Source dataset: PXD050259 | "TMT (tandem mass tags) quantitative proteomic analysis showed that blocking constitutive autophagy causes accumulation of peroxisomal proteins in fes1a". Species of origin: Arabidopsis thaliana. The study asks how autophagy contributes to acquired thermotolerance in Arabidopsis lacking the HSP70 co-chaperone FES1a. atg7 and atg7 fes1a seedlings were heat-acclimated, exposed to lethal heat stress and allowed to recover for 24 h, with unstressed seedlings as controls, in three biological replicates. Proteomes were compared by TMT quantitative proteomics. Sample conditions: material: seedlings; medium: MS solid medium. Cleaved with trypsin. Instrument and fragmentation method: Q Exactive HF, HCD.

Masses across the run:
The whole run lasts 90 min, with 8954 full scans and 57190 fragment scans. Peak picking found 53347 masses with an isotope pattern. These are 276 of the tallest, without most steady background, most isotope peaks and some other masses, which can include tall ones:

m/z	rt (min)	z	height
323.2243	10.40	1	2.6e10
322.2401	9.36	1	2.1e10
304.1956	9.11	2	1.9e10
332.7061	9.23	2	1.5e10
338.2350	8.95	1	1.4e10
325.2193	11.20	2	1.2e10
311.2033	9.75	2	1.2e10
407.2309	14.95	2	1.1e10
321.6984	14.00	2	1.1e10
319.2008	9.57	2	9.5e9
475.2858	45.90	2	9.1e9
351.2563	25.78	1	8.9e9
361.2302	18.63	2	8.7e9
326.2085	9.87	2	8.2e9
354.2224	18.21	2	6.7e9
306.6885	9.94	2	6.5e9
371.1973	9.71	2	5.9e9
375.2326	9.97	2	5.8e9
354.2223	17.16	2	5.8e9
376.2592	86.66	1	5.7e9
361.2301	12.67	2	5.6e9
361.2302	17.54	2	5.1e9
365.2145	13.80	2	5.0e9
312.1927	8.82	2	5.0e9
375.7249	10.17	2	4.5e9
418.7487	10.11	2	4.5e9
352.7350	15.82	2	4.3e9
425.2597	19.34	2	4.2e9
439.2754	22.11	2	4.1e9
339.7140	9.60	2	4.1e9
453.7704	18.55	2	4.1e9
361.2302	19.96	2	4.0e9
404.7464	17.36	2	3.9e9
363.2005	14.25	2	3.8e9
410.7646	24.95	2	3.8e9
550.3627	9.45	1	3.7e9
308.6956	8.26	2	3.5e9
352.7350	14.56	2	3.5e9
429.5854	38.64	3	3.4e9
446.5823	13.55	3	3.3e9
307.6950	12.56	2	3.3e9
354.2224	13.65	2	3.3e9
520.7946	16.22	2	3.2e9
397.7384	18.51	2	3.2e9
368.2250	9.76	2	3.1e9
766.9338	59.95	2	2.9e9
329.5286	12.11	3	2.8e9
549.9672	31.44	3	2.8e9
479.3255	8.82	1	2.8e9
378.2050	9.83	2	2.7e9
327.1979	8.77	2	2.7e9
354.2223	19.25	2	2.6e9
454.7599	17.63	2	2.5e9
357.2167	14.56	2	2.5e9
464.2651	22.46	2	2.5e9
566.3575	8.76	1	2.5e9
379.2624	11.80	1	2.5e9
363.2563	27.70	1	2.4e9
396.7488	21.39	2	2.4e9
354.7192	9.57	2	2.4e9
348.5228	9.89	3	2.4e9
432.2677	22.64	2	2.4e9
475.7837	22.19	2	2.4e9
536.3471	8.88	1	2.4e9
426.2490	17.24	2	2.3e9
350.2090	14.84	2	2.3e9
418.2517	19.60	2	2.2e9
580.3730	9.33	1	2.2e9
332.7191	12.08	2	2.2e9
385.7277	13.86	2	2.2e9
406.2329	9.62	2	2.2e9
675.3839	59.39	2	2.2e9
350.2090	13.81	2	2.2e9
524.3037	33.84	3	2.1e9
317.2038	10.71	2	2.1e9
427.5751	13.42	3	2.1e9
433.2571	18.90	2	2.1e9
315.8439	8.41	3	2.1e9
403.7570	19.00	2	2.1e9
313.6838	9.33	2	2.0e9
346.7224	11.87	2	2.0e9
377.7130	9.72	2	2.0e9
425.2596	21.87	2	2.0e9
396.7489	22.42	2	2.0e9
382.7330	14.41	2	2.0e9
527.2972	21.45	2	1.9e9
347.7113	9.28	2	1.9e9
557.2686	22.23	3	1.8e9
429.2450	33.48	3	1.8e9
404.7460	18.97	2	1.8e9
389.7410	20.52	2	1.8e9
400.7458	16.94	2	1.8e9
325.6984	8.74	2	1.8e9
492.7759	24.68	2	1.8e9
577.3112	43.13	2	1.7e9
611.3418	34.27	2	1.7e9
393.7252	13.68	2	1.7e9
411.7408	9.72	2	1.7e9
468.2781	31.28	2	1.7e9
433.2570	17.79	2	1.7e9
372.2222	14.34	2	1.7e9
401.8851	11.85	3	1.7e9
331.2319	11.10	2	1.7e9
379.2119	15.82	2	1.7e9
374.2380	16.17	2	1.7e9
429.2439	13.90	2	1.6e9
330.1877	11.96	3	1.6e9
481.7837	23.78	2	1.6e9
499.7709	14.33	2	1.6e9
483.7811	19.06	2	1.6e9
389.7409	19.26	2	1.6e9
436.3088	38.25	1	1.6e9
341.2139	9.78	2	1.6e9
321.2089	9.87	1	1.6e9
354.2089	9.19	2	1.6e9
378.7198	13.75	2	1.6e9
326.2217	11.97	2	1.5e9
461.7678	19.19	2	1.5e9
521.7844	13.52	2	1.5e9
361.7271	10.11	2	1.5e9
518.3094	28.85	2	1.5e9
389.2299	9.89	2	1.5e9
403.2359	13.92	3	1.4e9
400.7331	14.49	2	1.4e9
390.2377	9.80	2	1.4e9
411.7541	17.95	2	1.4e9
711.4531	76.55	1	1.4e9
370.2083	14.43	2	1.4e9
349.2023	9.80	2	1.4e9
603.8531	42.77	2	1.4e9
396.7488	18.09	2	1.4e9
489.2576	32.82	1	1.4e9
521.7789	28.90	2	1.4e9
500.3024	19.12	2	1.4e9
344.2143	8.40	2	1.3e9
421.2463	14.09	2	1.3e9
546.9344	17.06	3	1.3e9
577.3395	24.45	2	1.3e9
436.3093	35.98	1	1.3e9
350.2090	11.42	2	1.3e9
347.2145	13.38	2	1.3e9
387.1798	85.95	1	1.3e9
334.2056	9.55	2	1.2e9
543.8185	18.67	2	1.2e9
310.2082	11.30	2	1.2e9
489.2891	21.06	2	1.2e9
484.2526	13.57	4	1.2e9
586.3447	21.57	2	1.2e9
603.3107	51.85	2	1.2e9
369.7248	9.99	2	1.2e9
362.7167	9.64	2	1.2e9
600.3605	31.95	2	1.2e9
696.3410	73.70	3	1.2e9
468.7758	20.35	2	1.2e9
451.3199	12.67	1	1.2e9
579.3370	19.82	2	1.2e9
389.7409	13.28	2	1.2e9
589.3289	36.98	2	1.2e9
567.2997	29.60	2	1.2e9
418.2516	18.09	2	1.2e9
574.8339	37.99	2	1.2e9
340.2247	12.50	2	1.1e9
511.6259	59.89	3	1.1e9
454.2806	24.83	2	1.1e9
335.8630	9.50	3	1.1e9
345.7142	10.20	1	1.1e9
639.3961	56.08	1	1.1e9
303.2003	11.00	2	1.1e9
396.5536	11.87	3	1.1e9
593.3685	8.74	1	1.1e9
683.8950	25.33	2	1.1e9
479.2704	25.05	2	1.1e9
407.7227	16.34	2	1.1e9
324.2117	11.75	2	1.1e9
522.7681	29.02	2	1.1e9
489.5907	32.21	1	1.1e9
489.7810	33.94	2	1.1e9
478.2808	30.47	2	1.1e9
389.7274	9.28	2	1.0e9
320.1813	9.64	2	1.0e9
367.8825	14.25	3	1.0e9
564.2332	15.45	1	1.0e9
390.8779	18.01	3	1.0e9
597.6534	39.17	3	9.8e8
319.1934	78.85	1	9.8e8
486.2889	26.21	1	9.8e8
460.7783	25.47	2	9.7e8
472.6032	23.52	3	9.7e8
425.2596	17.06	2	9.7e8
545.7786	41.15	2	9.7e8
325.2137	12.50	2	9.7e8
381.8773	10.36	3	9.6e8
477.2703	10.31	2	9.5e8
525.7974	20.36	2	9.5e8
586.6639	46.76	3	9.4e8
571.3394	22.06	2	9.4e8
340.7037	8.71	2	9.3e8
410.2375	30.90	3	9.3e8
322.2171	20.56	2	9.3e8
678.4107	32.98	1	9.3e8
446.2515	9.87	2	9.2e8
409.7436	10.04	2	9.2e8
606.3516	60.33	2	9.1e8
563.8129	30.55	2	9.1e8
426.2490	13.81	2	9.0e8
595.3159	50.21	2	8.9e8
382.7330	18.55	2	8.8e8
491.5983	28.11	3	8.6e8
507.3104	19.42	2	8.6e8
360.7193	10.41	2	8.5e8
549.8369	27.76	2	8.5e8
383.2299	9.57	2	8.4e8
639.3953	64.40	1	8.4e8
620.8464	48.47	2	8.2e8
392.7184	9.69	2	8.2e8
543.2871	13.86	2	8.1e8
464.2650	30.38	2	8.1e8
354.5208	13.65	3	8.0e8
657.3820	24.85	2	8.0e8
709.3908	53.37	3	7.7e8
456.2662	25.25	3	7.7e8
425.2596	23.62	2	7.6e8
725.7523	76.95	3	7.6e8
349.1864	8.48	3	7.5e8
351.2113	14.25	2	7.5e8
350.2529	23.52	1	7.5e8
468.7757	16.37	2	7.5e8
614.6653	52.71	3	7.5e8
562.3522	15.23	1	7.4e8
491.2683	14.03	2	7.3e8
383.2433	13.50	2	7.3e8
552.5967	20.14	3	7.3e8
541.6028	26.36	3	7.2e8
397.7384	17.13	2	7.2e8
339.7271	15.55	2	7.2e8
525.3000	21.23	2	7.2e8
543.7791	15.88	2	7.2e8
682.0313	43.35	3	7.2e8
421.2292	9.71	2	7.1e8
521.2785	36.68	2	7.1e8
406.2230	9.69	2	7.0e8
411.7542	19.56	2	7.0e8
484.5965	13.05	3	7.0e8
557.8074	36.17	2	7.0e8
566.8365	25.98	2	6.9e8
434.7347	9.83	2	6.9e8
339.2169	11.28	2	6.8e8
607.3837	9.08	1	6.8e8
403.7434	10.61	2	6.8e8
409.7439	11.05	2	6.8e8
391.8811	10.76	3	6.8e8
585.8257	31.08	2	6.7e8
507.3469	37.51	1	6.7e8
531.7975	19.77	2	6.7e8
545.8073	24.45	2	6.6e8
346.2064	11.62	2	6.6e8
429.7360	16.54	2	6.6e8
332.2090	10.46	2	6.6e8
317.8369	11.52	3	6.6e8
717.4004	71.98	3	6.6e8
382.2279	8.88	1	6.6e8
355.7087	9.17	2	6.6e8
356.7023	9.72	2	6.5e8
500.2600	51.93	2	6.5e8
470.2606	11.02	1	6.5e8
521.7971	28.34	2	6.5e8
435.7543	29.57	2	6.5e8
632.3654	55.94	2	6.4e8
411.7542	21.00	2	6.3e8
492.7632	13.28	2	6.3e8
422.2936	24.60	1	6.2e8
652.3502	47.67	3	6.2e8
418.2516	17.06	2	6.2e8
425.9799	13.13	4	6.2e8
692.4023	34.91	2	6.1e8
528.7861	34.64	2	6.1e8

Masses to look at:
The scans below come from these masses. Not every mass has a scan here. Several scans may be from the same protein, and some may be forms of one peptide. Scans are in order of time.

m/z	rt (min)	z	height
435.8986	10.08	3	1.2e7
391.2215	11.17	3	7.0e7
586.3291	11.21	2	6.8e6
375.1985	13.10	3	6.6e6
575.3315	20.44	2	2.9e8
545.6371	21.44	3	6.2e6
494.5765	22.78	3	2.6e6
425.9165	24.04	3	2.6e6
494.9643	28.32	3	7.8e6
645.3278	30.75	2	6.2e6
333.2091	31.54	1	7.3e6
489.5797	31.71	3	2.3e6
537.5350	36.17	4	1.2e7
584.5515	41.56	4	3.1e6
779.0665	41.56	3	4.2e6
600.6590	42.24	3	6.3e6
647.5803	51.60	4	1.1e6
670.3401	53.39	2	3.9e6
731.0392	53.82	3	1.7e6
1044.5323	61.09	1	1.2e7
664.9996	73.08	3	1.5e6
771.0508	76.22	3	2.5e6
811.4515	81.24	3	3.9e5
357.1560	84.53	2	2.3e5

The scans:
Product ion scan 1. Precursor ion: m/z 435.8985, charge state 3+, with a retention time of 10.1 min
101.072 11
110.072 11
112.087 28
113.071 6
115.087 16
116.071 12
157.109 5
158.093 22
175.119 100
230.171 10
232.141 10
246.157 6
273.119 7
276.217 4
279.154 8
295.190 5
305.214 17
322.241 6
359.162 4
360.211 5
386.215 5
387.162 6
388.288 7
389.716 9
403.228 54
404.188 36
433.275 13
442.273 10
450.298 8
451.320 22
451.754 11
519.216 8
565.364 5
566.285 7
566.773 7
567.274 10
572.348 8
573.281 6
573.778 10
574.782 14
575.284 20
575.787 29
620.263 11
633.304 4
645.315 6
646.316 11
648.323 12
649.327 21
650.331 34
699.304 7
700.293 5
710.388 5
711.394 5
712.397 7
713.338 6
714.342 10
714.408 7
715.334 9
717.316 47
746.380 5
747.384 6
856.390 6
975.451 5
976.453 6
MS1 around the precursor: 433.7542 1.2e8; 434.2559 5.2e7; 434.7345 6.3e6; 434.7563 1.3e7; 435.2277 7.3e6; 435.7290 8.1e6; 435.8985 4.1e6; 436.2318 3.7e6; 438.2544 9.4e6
Likeliest peptide: (tmtpro)-QRPTDNDR [0.99]
From: Probable ubiquitin-conjugating enzyme E2 16 (UBC16, Q9FWT2) (or a close relative)
Peak labels: 175.12 [y1], 717.32 [y6], 404.19 [y3], 112.09 [imm. R-NH3], 158.09 [y1-NH3], 305.21 [intact tag], 433.28 [b1], 451.75 [b5++], 620.26 [y5], 101.07 [imm. Q], 572.35 [b2-NH3], 519.22 [y4], 273.12 [y2-NH3], 699.30 [y6-H2O], 566.29 [b7++], 387.16 [y3-NH3], 856.39 [y7-NH3], 700.29 [y6-NH3], 295.19 [b2++], 157.11 [y1-H2O], 359.16 [y6++]

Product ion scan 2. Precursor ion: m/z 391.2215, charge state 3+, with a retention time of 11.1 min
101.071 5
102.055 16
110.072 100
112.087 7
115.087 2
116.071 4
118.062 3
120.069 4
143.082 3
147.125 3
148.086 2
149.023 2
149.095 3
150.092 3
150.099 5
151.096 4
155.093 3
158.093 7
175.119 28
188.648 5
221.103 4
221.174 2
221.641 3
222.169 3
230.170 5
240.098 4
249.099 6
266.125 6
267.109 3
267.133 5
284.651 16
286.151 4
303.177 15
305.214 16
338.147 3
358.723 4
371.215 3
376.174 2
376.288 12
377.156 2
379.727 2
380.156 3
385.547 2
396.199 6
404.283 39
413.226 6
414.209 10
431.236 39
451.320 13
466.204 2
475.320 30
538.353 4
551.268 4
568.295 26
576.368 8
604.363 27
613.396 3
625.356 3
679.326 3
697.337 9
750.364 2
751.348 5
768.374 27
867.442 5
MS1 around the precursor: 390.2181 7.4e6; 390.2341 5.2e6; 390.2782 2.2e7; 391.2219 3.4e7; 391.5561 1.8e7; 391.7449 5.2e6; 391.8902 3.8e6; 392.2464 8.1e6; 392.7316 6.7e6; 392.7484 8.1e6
Likeliest peptide: (tmtpro)-VAEHQQR [0.99]
From: hypothetical protein (AT9943_LOCUS9955, A0A7G2ELM8)
Peak labels: 110.07 [imm. H], 431.24 [y3], 404.28 [b1], 475.32 [b2], 175.12 [y1], 768.37 [y6], 604.36 [b3], 568.30 [y4], 284.65 [y4++], 305.21 [intact tag], 102.06 [imm. E], 303.18 [y2], 376.29 [a1], 414.21 [y3-NH3], 697.34 [y5], 576.37 [a3], 158.09 [y1-NH3], 112.09 [imm. R-NH3], 266.13 [int. HQ], 413.23 [y3-H2O], 249.10 [int. EH-H2O], 101.07 [imm. Q], 751.35 [y6-NH3], 286.15 [y2-NH3], 551.27 [y4-NH3], 371.22 [b4++], 267.11 [int. EH], 338.15 [int. AEH], 679.33 [y5-H2O], 466.20 [int. AEHQ], 385.55 [parent-NH3+++], 750.36 [y6-H2O], 376.17 [y6-NH3++]

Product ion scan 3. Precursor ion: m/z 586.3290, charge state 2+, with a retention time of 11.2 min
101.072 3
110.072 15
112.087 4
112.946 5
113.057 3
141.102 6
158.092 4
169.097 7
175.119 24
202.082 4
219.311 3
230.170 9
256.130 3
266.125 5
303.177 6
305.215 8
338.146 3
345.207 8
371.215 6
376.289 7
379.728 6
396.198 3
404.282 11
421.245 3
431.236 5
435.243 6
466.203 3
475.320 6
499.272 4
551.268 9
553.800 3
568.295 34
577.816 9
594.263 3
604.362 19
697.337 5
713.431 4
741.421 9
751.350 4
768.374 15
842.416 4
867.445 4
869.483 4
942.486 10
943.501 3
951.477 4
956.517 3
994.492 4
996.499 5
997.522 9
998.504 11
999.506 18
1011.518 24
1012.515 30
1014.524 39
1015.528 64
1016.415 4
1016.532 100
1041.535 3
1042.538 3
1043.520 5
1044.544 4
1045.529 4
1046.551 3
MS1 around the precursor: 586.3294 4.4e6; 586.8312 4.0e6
Same neutral mass as scan 2, in a different charge state and at about the same time. The peaks in common include scan 2's b3, b4++, y1, y2, y3, y4, y5 and y6.
Likeliest peptide: (tmtpro)-VAEHQQR [0.99]
From: hypothetical protein (AT9943_LOCUS9955, A0A7G2ELM8)
Peak labels: 568.30 [y4], 175.12 [y1], 604.36 [b3], 110.07 [imm. H], 768.37 [y6], 404.28 [b1], 577.82 [parent-NH3++], 741.42 [b4], 551.27 [y4-NH3], 305.22 [intact tag], 376.29 [a1], 435.24 [b5++], 371.22 [b4++], 475.32 [b2], 303.18 [y2], 431.24 [y3], 697.34 [y5], 869.48 [b5], 158.09 [y1-NH3], 751.35 [y6-NH3], 112.09 [imm. R-NH3], 499.27 [b6++], 713.43 [a4], 101.07 [imm. Q], 338.15 [int. AEH], 466.20 [int. AEHQ]

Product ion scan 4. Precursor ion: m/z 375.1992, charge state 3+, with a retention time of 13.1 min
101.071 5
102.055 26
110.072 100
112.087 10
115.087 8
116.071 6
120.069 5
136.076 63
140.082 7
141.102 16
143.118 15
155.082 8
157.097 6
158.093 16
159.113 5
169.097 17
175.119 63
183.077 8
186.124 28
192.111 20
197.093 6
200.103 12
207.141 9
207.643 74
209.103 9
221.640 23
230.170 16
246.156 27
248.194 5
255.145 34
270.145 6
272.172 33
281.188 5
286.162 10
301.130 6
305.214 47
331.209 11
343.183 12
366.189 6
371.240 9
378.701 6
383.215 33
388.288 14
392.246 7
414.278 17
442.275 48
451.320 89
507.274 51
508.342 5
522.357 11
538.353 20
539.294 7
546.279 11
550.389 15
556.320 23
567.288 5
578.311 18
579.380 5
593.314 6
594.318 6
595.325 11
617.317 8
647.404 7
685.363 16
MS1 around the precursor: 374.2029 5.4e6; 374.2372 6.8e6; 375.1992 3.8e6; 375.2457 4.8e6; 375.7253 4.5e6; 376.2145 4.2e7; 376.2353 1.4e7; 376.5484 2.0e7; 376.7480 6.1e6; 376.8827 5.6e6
Likeliest peptide: (tmtpro)-SDAYHAR [0.99]
From: hypothetical protein (AT9943_LOCUS9955, A0A7G2ELM8) (or a close relative)
Peak labels: 110.07 [imm. H], 136.08 [imm. Y], 175.12 [y1], 507.27 [b2], 305.21 [intact tag], 383.22 [y3], 246.16 [y2], 192.11 [y3++], 578.31 [b3], 158.09 [y1-NH3], 546.28 [y4], 112.09 [imm. R-NH3], 617.32 [y5], 392.25 [b1], 366.19 [y3-NH3]

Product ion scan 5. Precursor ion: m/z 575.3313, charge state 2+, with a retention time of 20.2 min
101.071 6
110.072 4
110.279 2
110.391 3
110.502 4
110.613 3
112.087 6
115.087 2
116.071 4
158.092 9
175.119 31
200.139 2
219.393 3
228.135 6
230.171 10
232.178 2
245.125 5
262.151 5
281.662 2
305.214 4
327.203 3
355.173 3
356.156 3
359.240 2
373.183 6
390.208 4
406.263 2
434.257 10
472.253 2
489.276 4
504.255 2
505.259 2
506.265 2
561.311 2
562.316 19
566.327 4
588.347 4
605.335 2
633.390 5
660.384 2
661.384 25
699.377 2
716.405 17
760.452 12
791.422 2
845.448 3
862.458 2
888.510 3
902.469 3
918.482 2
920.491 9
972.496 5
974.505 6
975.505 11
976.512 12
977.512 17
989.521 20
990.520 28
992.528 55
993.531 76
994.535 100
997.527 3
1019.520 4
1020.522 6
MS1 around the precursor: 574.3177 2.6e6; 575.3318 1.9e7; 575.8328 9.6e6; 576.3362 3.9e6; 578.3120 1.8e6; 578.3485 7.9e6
Likeliest peptide: (tmtpro)-EQVVQSR [0.95]
From: Probable inactive receptor kinase At5g16590 (At5g16590, Q9FMD7)
Peak labels: 175.12 [y1], 661.38 [b3], 562.32 [b2], 716.41 [y6], 760.45 [b4], 434.26 [b1], 158.09 [y1-NH3], 112.09 [imm. R-NH3], 101.07 [imm. Q], 373.18 [y3-NH3], 262.15 [y2], 633.39 [a3], 245.13 [y2-NH3], 305.21 [intact tag], 489.28 [y4], 588.35 [y5], 390.21 [y3], 566.33 [parent-H2O++], 888.51 [b5], 327.20 [int. QVV], 472.25 [y4-NH3], 406.26 [a1], 699.38 [y6-NH3]

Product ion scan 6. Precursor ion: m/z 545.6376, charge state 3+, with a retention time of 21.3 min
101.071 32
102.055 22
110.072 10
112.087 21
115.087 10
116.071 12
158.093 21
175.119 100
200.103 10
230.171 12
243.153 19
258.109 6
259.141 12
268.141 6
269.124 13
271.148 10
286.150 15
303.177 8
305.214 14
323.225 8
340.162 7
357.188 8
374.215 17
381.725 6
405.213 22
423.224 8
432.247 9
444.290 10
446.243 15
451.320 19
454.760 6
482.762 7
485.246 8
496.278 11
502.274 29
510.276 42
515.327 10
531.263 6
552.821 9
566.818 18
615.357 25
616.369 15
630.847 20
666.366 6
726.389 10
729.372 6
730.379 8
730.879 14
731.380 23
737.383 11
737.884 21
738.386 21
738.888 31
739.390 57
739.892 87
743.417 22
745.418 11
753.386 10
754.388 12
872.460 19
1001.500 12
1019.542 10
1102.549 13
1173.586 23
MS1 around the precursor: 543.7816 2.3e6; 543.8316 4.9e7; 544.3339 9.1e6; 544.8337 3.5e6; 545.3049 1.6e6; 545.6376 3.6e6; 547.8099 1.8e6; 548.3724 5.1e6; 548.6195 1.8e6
Likeliest peptide: (tmtpro)-RATEEQIQAQR via the M+1 peak [0.99]
From: hypothetical protein (AT9943_LOCUS9955, A0A7G2ELM8)
Peak labels: 175.12 [y1], 510.28 [b6++], 101.07 [imm. Q], 502.27 [y4], 615.36 [y5], 1173.59 [y10], 743.42 [y6], 102.06 [imm. E], 112.09 [imm. R-NH3], 158.09 [y1-NH3], 630.85 [b8++], 872.46 [y7], 566.82 [b7++], 374.22 [y3], 616.37 [b3-NH3], 286.15 [y2-NH3], 446.24 [b5++], 305.21 [intact tag], 1102.55 [y9], 1001.50 [y8], 745.42 [b4-NH3], 200.10 [int. QA], 726.39 [y6-NH3], 515.33 [b2-NH3], 1019.54 [b6], 485.25 [y4-NH3], 357.19 [y3-NH3], 303.18 [y2], 666.37 [b9++], 381.73 [b4++], 258.11 [int. EQ]

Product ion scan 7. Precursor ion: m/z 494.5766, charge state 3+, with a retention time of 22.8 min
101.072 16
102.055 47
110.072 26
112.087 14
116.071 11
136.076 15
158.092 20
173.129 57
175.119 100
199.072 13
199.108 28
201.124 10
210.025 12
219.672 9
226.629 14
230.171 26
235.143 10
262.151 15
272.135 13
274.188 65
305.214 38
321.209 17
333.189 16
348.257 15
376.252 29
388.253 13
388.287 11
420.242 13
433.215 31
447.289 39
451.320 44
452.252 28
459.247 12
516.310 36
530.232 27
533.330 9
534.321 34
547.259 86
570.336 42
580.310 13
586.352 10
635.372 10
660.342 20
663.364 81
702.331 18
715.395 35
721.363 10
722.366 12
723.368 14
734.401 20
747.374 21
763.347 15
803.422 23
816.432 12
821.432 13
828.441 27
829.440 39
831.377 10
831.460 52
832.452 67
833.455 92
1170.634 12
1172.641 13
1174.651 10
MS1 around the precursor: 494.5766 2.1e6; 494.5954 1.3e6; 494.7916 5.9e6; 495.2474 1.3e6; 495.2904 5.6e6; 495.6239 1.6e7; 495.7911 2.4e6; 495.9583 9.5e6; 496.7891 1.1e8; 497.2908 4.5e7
Likeliest peptide: (tmtpro)-M(ox)QAENEFHR [0.90]
From: hypothetical protein (AT9943_LOCUS9955, A0A7G2ELM8)
Peak labels: 175.12 [y1], 102.06 [imm. E], 305.21 [intact tag], 516.31 [b2-CH4SO], 452.25 [b1], 110.07 [imm. H], 158.09 [y1-NH3], 702.33 [y5], 101.07 [imm. Q], 112.09 [imm. R-NH3], 580.31 [b2], 459.25 [y3], 831.38 [y6]

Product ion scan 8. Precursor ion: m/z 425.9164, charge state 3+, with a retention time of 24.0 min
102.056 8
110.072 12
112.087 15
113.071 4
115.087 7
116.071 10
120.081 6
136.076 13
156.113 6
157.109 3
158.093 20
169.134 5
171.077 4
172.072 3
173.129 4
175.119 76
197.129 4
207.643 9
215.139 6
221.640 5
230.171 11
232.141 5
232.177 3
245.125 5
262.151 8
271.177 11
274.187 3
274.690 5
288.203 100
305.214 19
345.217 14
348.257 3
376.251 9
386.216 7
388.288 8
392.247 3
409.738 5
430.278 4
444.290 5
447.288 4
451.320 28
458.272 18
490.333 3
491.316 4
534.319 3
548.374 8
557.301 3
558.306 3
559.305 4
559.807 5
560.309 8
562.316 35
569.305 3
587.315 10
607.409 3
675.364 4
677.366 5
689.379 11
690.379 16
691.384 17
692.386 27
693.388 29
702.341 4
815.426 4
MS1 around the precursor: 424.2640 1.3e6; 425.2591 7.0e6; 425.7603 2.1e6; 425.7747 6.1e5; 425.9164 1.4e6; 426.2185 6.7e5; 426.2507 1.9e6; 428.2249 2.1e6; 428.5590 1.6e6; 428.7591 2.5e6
Likeliest peptide: (tmtpro)-RIDEPVSR [0.99]
From: hypothetical protein (At2g30710, A0A178VNP5)
Peak labels: 175.12 [y1], 158.09 [y1-NH3], 305.21 [intact tag], 458.27 [y4], 112.09 [imm. R-NH3], 345.22 [b3++], 587.32 [y5], 102.06 [imm. E], 262.15 [y2], 245.13 [y2-NH3], 409.74 [b4++], 815.43 [y7], 702.34 [y6], 569.31 [y5-H2O], 157.11 [y1-H2O]

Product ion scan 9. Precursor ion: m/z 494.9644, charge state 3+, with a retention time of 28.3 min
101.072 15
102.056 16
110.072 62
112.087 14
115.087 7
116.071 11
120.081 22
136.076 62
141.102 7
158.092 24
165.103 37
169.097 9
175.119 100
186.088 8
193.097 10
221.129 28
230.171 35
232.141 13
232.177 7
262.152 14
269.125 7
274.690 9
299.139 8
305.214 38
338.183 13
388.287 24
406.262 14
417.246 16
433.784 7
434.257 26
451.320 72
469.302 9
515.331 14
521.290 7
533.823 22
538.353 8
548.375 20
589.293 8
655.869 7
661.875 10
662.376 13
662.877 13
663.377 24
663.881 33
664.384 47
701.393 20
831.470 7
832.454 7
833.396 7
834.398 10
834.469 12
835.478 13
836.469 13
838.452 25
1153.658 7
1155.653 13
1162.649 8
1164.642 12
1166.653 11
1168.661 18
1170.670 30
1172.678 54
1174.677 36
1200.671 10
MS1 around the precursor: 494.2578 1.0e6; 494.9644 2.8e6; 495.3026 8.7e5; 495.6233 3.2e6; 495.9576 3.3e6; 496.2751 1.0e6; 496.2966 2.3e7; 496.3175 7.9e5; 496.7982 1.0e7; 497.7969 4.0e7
Likeliest peptide: (tmtpro)-EK(tmtpro)AEIER [0.45]
From: hypothetical protein (AT9943_LOCUS9955, A0A7G2ELM8), if the peptide is right
Peak labels: 175.12 [y1], 305.21 [intact tag], 434.26 [b1], 158.09 [y1-NH3], 533.82 [b4++], 102.06 [imm. E], 417.25 [y3], 112.09 [imm. R-NH3], 406.26 [a1], 469.30 [b3++], 433.78 [b2++]

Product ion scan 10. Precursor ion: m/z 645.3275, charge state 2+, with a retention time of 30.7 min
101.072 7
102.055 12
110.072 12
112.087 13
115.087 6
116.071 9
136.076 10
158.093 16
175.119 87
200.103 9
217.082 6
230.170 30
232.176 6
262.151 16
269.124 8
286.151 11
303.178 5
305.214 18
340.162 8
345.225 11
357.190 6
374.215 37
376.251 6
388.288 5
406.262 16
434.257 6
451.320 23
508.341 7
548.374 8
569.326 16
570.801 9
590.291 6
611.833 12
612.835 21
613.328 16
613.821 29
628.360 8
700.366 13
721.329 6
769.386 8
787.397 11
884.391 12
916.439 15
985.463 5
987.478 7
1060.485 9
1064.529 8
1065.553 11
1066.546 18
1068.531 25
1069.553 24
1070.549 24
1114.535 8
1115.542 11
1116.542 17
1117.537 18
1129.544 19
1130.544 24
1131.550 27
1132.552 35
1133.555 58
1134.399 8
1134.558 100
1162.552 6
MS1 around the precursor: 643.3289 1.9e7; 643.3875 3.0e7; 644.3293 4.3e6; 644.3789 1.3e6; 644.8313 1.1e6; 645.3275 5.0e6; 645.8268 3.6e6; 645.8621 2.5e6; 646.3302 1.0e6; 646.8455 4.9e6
Likeliest peptide: (tmtpro)-TYMSEAQR [0.99]
From: hypothetical protein (AT9943_LOCUS9955, A0A7G2ELM8)
Peak labels: 175.12 [y1], 374.22 [y3], 305.21 [intact tag], 158.09 [y1-NH3], 569.33 [b2], 406.26 [b1], 916.44 [b5], 700.37 [b3], 112.09 [imm. R-NH3], 884.39 [y7], 102.06 [imm. E], 286.15 [y2-NH3], 787.40 [b4], 1115.54 [b7], 136.08 [imm. Y], 769.39 [b4-H2O], 987.48 [b6], 101.07 [imm. Q], 721.33 [y6], 590.29 [y5], 357.19 [y3-NH3], 303.18 [y2]

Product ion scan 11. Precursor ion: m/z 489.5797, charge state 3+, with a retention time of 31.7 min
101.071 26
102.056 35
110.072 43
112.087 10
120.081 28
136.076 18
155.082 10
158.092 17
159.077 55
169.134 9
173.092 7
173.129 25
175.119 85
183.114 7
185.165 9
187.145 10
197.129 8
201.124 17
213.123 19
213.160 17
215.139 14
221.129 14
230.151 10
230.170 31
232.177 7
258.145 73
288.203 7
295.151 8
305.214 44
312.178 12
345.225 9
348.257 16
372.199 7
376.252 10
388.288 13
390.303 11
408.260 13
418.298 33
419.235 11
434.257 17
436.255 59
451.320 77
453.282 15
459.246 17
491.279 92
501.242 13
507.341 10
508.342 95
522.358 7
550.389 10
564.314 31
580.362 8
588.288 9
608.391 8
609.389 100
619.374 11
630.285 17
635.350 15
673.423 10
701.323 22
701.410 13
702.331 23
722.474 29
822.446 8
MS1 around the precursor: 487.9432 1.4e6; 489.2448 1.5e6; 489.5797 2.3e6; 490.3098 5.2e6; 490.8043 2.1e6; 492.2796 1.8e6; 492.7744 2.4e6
Likeliest peptide: (tmtpro)-MQAENEFHR via the M+1 peak [0.99]
From: hypothetical protein (AT9943_LOCUS9955, A0A7G2ELM8)
Peak labels: 175.12 [y1], 436.26 [b1], 305.21 [intact tag], 110.07 [imm. H], 102.06 [imm. E], 564.31 [b2], 120.08 [imm. F], 101.07 [imm. Q], 702.33 [y5], 459.25 [y3], 158.09 [y1-NH3], 635.35 [b3], 408.26 [a1], 312.18 [y2], 112.09 [imm. R-NH3], 588.29 [y4], 295.15 [y2-NH3]

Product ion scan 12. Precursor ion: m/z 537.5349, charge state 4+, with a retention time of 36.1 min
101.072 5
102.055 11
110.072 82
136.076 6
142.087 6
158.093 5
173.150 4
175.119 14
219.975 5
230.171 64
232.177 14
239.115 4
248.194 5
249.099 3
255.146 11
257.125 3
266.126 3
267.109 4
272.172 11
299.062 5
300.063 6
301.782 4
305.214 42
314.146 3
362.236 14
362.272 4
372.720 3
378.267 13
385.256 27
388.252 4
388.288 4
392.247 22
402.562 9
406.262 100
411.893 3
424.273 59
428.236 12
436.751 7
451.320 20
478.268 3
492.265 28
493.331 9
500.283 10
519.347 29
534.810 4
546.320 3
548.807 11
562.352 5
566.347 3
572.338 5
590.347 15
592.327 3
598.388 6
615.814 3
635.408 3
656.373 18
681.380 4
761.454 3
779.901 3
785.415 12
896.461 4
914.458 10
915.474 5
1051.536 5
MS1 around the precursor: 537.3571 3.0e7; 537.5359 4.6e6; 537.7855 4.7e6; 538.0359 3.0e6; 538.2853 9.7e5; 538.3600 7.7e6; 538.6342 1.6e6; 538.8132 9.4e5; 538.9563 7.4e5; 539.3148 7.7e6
Likeliest peptide: (tmtpro)-SPTHQQLHEEGVDLPR [0.99]
From: Probable inactive receptor kinase At5g16590 (At5g16590, Q9FMD7)
Peak labels: 110.07 [imm. H], 305.21 [intact tag], 492.27 [b6++], 385.26 [y3], 392.25 [b1], 656.37 [y6], 590.35 [b3], 175.12 [y1], 785.42 [y7], 428.24 [b5++], 548.81 [b7++], 255.15 [y2-NH3], 272.17 [y2], 102.06 [imm. E], 500.28 [y4], 914.46 [y8], 562.35 [a3], 101.07 [imm. Q], 158.09 [y1-NH3], 572.34 [b3-H2O], 411.89 [b8+++]

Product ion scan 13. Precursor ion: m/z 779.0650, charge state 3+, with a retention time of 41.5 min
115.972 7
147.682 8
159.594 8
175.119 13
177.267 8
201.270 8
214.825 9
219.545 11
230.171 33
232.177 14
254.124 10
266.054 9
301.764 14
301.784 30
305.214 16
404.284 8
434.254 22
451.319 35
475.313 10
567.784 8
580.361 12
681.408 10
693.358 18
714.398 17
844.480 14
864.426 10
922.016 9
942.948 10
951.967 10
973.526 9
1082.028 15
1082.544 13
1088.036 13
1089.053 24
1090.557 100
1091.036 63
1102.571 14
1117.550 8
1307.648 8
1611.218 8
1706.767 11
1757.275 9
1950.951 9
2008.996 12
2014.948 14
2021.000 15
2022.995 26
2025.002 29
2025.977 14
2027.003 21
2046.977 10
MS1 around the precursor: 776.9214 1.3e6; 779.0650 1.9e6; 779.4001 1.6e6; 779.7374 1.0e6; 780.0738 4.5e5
Likeliest peptide: (tmtpro)-EC(cam)VGNNRVEEYTEK(tmtpro) [0.99]
From: 4-hydroxy-tetrahydrodipicolinate synthase 1, chloroplastic (DHDPS1, Q9LZX6)
Peak labels: 451.32 [y1], 434.25 [b1], 693.36 [b3], 305.21 [intact tag], 844.48 [y4], 1102.57 [y6], 580.36 [y2], 942.95 [b13++], 864.43 [b5], 681.41 [y3], 973.53 [y5], 567.78 [b7++], 1117.55 [b7-NH3]

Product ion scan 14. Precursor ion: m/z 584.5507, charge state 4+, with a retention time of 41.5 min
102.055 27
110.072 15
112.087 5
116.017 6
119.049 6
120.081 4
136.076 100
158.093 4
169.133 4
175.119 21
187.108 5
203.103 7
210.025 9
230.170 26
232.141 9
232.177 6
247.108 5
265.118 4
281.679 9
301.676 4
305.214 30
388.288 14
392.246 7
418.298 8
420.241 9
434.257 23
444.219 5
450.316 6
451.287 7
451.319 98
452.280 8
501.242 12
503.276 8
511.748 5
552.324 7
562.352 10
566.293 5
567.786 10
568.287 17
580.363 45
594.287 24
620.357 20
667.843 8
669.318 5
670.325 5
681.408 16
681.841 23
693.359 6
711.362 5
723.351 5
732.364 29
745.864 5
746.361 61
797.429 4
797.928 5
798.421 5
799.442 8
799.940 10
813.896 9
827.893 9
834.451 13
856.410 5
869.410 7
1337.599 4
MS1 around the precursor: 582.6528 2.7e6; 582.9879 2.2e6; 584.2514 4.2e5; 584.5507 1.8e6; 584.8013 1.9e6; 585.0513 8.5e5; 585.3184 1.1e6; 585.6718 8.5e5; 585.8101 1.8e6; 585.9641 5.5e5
The same neutral mass as scan 13, at another charge and at about the same time. The peaks in common include scan 13's b1, b3, b7++, y1, y2 and y3.
Likeliest peptide: (tmtpro)-EC(cam)VGNNRVEEYTEK(tmtpro) [0.99]
From: 4-hydroxy-tetrahydrodipicolinate synthase 1, chloroplastic (DHDPS1, Q9LZX6)
Peak labels: 136.08 [imm. Y], 451.32 [y1], 746.36 [b10++], 580.36 [y2], 305.21 [intact tag], 732.36 [b4-H2O], 102.06 [imm. E], 594.29 [b2], 434.26 [b1], 681.84 [b9++], 681.41 [y3], 567.79 [b7++], 562.35 [y2-H2O], 827.89 [b11++], 281.68 [y2-H2O++], 869.41 [b12-H2O++], 693.36 [b3], 112.09 [imm. R-NH3], 566.29 [a2], 247.11 [int. YT-H2O], 265.12 [int. YT]

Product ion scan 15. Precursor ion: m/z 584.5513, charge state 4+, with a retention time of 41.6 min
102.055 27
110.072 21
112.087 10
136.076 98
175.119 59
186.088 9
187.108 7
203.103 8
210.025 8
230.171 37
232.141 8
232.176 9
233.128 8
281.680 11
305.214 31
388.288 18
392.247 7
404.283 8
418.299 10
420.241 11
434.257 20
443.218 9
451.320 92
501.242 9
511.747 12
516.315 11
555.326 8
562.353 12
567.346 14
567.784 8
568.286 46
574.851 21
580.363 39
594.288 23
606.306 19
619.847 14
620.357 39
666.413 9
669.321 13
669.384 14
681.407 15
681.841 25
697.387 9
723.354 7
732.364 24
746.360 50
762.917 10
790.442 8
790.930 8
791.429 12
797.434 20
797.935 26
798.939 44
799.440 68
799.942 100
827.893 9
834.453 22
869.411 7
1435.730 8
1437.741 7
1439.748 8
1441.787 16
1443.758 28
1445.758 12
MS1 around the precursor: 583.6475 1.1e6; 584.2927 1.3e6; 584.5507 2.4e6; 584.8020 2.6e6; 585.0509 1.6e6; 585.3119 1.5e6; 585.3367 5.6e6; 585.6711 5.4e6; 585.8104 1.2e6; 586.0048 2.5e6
Same precursor as scan 14 and at about the same time. The peaks in common include scan 14's b2, b7++, b9++, b10++, b11++, y1, y2 and y3.
Likeliest peptide: (tmtpro)-EC(cam)VGNNRVEEYTEK(tmtpro) [0.99]
From: 4-hydroxy-tetrahydrodipicolinate synthase 1, chloroplastic (DHDPS1, Q9LZX6)
Peak labels: 136.08 [imm. Y], 451.32 [y1], 746.36 [b10++], 580.36 [y2], 305.21 [intact tag], 102.06 [imm. E], 681.84 [b9++], 732.36 [b4-H2O], 594.29 [b2], 434.26 [b1], 681.41 [y3], 562.35 [y2-H2O], 281.68 [y2-H2O++], 112.09 [imm. R-NH3], 827.89 [b11++], 567.78 [b7++], 869.41 [b12-H2O++]

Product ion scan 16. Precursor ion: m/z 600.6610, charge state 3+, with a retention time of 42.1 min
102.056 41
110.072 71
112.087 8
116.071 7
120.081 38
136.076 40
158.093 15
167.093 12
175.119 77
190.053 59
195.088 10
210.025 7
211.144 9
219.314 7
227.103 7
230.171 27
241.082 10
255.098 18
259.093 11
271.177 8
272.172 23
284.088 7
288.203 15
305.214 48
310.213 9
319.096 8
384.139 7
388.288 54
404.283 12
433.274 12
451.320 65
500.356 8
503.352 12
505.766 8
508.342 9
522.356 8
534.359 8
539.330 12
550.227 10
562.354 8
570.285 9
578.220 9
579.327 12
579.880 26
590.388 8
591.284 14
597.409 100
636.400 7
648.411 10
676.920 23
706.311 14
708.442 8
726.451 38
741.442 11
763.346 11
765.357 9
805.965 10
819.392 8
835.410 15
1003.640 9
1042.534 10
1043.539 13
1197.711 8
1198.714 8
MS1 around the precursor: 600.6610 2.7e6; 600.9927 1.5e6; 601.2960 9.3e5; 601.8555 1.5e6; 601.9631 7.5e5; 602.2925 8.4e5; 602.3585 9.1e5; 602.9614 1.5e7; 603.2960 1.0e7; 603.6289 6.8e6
Likeliest peptide: (ac)-M(ox)EEGHK(tmtpro)EPLVLR [0.99]
From: Alkaline/neutral invertase CINV2 (CINV2, Q67XD9)
Peak labels: 597.41 [y5], 175.12 [y1], 110.07 [imm. H], 190.05 [b1], 305.21 [intact tag], 102.06 [imm. E], 726.45 [y6], 579.88 [y7++], 676.92 [y9++], 255.10 [b2-CH4SO], 288.20 [y2], 158.09 [y1-NH3], 167.09 [int. GH-CO], 579.33 [parent-CH4SO+++], 741.44 [y10++], 259.09 [int. EE], 241.08 [int. EE-H2O], 648.41 [y8++], 805.97 [y11++], 195.09 [int. GH], 310.21 [int. PLV], 578.22 [b5-CH4SO], 211.14 [int. PL], 562.35 [int. K(tmtpro)E], 271.18 [y2-NH3], 319.10 [b2], 534.36 [int. K(tmtpro)E-CO], 708.44 [y6-H2O], 500.36 [y4], 112.09 [imm. R-NH3], 227.10 [int. EP], 384.14 [b3-CH4SO]

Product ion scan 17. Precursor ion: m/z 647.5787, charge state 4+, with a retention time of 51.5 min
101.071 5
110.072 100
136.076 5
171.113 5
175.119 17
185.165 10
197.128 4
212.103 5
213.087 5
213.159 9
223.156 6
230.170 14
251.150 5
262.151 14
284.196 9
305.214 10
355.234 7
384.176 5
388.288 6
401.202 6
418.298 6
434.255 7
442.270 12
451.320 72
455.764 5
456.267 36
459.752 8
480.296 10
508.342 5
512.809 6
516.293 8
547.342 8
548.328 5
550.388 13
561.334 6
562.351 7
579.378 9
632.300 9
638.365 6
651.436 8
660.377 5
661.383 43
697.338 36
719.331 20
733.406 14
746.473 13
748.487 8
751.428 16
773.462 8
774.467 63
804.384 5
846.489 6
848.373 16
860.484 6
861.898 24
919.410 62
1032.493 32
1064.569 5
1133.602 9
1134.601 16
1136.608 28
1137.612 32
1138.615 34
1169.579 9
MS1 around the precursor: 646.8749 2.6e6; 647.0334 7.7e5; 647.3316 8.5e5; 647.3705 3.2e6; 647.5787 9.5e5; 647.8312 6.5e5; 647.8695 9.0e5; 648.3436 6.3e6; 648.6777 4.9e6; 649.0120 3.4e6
Likeliest peptide: (tmtpro)-RPGSSEISC(cam)DVDDIGDQK(tmtpro) via the M+1 peak [0.90]
From: Isopentenyl phosphate kinase (IPK, Q8H1F7)
Peak labels: 451.32 [y1], 697.34 [b10++], 861.90 [b13++], 751.43 [y4], 305.21 [intact tag], 579.38 [y2], 459.75 [b6++], 516.29 [b7++], 562.35 [y2-NH3], 804.38 [b12++], 101.07 [imm. Q]

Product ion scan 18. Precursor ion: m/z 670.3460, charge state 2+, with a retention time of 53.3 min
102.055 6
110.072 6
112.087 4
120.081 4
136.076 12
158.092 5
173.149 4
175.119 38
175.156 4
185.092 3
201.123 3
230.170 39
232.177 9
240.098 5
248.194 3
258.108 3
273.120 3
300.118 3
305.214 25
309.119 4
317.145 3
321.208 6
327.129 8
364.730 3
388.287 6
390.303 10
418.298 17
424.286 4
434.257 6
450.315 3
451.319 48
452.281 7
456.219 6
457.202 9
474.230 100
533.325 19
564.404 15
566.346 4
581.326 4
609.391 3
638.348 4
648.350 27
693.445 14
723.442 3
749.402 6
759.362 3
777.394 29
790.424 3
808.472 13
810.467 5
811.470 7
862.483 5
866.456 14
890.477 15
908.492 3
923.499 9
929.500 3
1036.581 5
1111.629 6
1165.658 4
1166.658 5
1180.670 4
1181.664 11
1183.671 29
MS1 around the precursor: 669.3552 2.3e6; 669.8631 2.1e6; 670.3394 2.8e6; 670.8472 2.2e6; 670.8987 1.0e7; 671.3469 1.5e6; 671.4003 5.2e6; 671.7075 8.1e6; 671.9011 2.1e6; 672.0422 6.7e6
Likeliest peptide: (tmtpro)-FEGIDPSDR [0.98]
From: hypothetical protein (AT9943_LOCUS9955, A0A7G2ELM8) (or a close relative)
Peak labels: 474.23 [y4], 175.12 [y1], 305.21 [intact tag], 866.46 [b5], 457.20 [y4-NH3], 452.28 [b1], 102.06 [imm. E], 456.22 [y4-H2O], 158.09 [y1-NH3], 638.35 [b3], 112.09 [imm. R-NH3], 581.33 [b2], 120.08 [imm. F], 424.29 [a1], 300.12 [int. DPS], 273.12 [y2-NH3], 759.36 [y7]

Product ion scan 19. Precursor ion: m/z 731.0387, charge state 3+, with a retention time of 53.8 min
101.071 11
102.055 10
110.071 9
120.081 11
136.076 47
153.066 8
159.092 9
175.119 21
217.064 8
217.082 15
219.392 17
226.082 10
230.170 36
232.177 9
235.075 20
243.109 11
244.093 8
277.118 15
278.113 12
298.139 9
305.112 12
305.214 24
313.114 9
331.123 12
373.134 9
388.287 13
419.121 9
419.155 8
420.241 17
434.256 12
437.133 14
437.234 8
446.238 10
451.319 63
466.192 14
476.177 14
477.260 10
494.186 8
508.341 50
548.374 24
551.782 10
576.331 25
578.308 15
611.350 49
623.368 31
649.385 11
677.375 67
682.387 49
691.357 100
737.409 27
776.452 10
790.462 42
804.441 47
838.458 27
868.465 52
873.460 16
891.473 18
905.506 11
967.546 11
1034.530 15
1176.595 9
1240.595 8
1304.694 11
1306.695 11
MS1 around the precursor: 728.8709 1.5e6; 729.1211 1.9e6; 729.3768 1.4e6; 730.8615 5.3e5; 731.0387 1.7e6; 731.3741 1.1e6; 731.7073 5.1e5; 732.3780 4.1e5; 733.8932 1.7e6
Likeliest peptide: (tmtpro)-DGVDISM(ox)SDITNDGK(tmtpro) [0.99]
From: Dem-like protein (At4g33400, Q9SZB7)
Peak labels: 691.36 [b4], 451.32 [y1], 508.34 [y2], 804.44 [b5], 623.37 [y3], 838.46 [y5], 737.41 [y4], 576.33 [b3], 305.21 [intact tag], 891.47 [b6], 420.24 [b1], 873.46 [b6-H2O], 437.13 [int. SM(ox)SD], 331.12 [int. TND], 477.26 [b2], 776.45 [a5], 313.11 [int. TND-H2O]

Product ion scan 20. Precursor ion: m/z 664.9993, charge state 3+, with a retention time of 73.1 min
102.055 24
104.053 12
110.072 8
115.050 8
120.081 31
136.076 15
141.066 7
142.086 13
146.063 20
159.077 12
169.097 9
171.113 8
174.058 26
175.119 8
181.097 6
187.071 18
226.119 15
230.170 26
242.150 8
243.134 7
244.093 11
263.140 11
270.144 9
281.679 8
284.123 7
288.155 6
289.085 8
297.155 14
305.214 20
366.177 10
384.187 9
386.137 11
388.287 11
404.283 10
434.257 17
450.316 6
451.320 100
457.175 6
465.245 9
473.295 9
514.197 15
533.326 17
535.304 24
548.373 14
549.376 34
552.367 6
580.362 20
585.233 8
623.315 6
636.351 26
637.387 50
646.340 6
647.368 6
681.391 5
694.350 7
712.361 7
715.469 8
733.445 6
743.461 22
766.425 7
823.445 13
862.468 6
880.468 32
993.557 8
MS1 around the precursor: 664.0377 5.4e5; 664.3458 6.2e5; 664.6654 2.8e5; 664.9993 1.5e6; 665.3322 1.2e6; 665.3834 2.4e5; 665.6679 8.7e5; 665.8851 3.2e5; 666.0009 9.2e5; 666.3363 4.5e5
Likeliest peptide: (ac)-MDPAGASVASAIGGEGEK(tmtpro) [0.99]
From: AD domain-containing protein (At1g24050, A0A178WHV7)
Peak labels: 451.32 [y1], 637.39 [y3], 880.47 [y6], 174.06 [b1], 102.06 [imm. E], 146.06 [a1], 580.36 [y2], 305.21 [intact tag], 514.20 [b5], 226.12 [int. PAG], 297.16 [int. PAGA], 823.45 [y5], 104.05 [imm. M], 244.09 [int. GGE], 386.14 [b3], 384.19 [int. PAGAS], 242.15 [int. AIG], 585.23 [b6], 289.09 [b2], 281.68 [y2-H2O++], 993.56 [y7], 284.12 [int. DPA], 766.43 [y4], 457.18 [b4]

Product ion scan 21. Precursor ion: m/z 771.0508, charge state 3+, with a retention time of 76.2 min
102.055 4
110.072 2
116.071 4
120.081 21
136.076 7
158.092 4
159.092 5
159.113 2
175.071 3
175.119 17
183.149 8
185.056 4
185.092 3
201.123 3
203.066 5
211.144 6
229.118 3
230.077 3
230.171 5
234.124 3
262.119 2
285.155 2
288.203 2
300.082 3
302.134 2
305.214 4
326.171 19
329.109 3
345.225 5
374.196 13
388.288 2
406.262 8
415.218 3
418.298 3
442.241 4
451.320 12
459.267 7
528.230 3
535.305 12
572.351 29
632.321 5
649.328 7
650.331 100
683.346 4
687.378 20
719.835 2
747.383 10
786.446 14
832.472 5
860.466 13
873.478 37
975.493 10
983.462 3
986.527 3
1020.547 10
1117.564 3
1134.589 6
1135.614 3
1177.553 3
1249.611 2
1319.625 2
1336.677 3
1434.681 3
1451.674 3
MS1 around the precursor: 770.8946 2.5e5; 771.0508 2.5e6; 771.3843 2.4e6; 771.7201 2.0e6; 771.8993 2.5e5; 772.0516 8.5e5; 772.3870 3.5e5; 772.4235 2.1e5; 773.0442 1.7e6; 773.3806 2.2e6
Likeliest peptide: (tmtpro)-TEDPLDSDNFSVDLNGLR [0.99]
From: AD domain-containing protein (At1g24050, A0A178WHV7)
Peak labels: 650.33 [b3], 873.48 [y8], 572.35 [y5], 120.08 [imm. F], 687.38 [y6], 326.17 [int. DPL], 175.12 [y1], 786.45 [y7], 860.47 [b5], 535.31 [b2], 975.49 [b6], 1020.55 [y9], 747.38 [b4], 183.15 [int. PL-CO], 406.26 [b1], 459.27 [y4], 1134.59 [y10], 211.14 [int. PL], 632.32 [b3-H2O], 832.47 [a5], 203.07 [int. DS], 345.23 [y3], 442.24 [y4-NH3], 305.21 [intact tag], 185.06 [int. DS-H2O], 102.06 [imm. E], 158.09 [y1-NH3], 230.08 [int. DN], 1451.67 [y13], 175.07 [int. DS-CO], 528.23 [int. PLDSD], 1177.55 [b8], 229.12 [int. LD], 201.12 [int. LD-CO], 234.12 [int. NF-CO], 415.22 [int. SVDL], 1117.56 [y10-NH3], 1249.61 [y11], 285.16 [int. LNG], 288.20 [y2], 1319.63 [y12-NH3], 262.12 [int. NF], 302.13 [int. SVD]

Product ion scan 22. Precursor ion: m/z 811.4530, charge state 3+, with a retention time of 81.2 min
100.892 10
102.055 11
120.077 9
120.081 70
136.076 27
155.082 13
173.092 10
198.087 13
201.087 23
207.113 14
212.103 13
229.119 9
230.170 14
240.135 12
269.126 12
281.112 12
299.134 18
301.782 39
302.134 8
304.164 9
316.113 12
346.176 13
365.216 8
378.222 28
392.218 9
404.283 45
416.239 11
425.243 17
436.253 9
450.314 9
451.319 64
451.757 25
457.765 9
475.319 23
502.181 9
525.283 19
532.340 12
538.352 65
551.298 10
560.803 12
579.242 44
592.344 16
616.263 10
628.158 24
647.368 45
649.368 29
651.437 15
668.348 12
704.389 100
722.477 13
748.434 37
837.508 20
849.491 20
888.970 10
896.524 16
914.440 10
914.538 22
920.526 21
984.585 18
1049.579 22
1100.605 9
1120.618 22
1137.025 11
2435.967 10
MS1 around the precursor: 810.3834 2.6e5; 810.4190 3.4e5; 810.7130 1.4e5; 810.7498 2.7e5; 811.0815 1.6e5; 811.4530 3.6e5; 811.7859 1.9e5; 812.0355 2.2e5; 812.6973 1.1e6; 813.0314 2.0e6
Likeliest peptide: (tmtpro)-MGVGVTAEAQSIFDALSK(tmtpro) [0.99]
From: AD domain-containing protein (At1g24050, A0A178WHV7)
Peak labels: 120.08 [imm. F], 538.35 [y2], 451.32 [y1], 647.37 [y16+++], 748.43 [b5], 649.37 [b4], 1120.62 [b9], 1049.58 [b8], 920.53 [b7], 837.51 [y5], 849.49 [b6], 984.59 [y6], 592.34 [b3], 651.44 [y3], 722.48 [y4], 102.06 [imm. E], 436.25 [b1], 302.13 [int. TAE]

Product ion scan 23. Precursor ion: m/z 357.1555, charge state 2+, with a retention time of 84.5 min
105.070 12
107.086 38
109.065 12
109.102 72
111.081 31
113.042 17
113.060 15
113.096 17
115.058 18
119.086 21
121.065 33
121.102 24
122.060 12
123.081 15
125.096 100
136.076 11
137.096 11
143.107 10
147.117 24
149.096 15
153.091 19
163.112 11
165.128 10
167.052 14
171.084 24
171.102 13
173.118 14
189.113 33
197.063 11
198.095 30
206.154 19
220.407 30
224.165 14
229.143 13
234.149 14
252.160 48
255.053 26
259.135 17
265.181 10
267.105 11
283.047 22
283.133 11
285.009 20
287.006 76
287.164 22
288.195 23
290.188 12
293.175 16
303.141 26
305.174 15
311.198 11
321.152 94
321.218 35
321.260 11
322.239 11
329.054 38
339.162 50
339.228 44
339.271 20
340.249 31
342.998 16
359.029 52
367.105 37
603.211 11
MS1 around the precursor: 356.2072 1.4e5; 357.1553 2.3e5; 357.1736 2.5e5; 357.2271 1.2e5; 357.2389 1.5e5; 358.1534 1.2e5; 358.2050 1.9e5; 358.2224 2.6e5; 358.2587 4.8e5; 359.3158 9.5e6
Likeliest peptide: not identified

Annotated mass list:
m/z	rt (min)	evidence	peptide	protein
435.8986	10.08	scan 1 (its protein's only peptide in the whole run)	(tmtpro)-QRPTDNDR	UBC16 (or a close relative) (rests on one peptide)
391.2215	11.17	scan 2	(tmtpro)-VAEHQQR	hypothetical protein (A0A7G2ELM8)
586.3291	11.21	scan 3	(tmtpro)-VAEHQQR	hypothetical protein (A0A7G2ELM8)
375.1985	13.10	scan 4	(tmtpro)-SDAYHAR	hypothetical protein (A0A7G2ELM8) (or a close relative)
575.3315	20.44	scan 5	(tmtpro)-EQVVQSR	At5g16590
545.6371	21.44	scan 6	(tmtpro)-RATEEQIQAQR via the M+1 peak	hypothetical protein (A0A7G2ELM8)
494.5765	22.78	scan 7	(tmtpro)-M(ox)QAENEFHR	hypothetical protein (A0A7G2ELM8)
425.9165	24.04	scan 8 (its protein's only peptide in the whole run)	(tmtpro)-RIDEPVSR	hypothetical protein (A0A178VNP5) (rests on one peptide)
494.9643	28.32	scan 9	(tmtpro)-EK(tmtpro)AEIER (only a guess)	hypothetical protein (A0A7G2ELM8), if the peptide is right
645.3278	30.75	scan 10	(tmtpro)-TYMSEAQR	hypothetical protein (A0A7G2ELM8)
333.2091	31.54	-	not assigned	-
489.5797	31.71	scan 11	(tmtpro)-MQAENEFHR via the M+1 peak	hypothetical protein (A0A7G2ELM8)
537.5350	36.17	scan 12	(tmtpro)-SPTHQQLHEEGVDLPR	At5g16590
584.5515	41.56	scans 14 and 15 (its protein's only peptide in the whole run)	(tmtpro)-EC(cam)VGNNRVEEYTEK(tmtpro)	DHDPS1 (rests on one peptide)
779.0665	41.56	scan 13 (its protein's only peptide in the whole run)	(tmtpro)-EC(cam)VGNNRVEEYTEK(tmtpro)	DHDPS1 (rests on one peptide)
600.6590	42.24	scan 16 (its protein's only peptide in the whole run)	(ac)-M(ox)EEGHK(tmtpro)EPLVLR	CINV2 (rests on one peptide)
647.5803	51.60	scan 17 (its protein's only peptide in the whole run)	(tmtpro)-RPGSSEISC(cam)DVDDIGDQK(tmtpro) via the M+1 peak	IPK (rests on one peptide)
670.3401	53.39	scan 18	(tmtpro)-FEGIDPSDR	hypothetical protein (A0A7G2ELM8) (or a close relative)
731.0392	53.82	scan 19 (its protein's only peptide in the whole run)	(tmtpro)-DGVDISM(ox)SDITNDGK(tmtpro)	Dem-like protein (Q9SZB7) (rests on one peptide)
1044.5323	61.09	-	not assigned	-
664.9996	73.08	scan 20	(ac)-MDPAGASVASAIGGEGEK(tmtpro)	AD domain-containing protein (A0A178WHV7)
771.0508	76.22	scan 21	(tmtpro)-TEDPLDSDNFSVDLNGLR	AD domain-containing protein (A0A178WHV7)
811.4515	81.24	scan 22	(tmtpro)-MGVGVTAEAQSIFDALSK(tmtpro)	AD domain-containing protein (A0A178WHV7)
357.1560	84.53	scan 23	not assigned	-

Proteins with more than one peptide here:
- Scans 2, 3, 4, 6, 7, 10, 11 and 18: 6 peptides of hypothetical protein (AT9943_LOCUS9955, A0A7G2ELM8). These scans cover residues 501-507, 669-677, 1381-1389, 1411-1421, 1678-1685 and 1827-1833 of its 1842 residues. 2 of the peptides could also come from a close relative. Scan 9 may belong here too.
- Scans 5 and 12: 2 peptides of Probable inactive receptor kinase At5g16590 (At5g16590, Q9FMD7). These scans cover residues 275-281 and 537-552 of its 625 residues.
- Scans 20, 21 and 22: 3 peptides of AD domain-containing protein (At1g24050, A0A178WHV7). These scans cover residues 1-18, 82-99 and 116-133 of its 188 residues.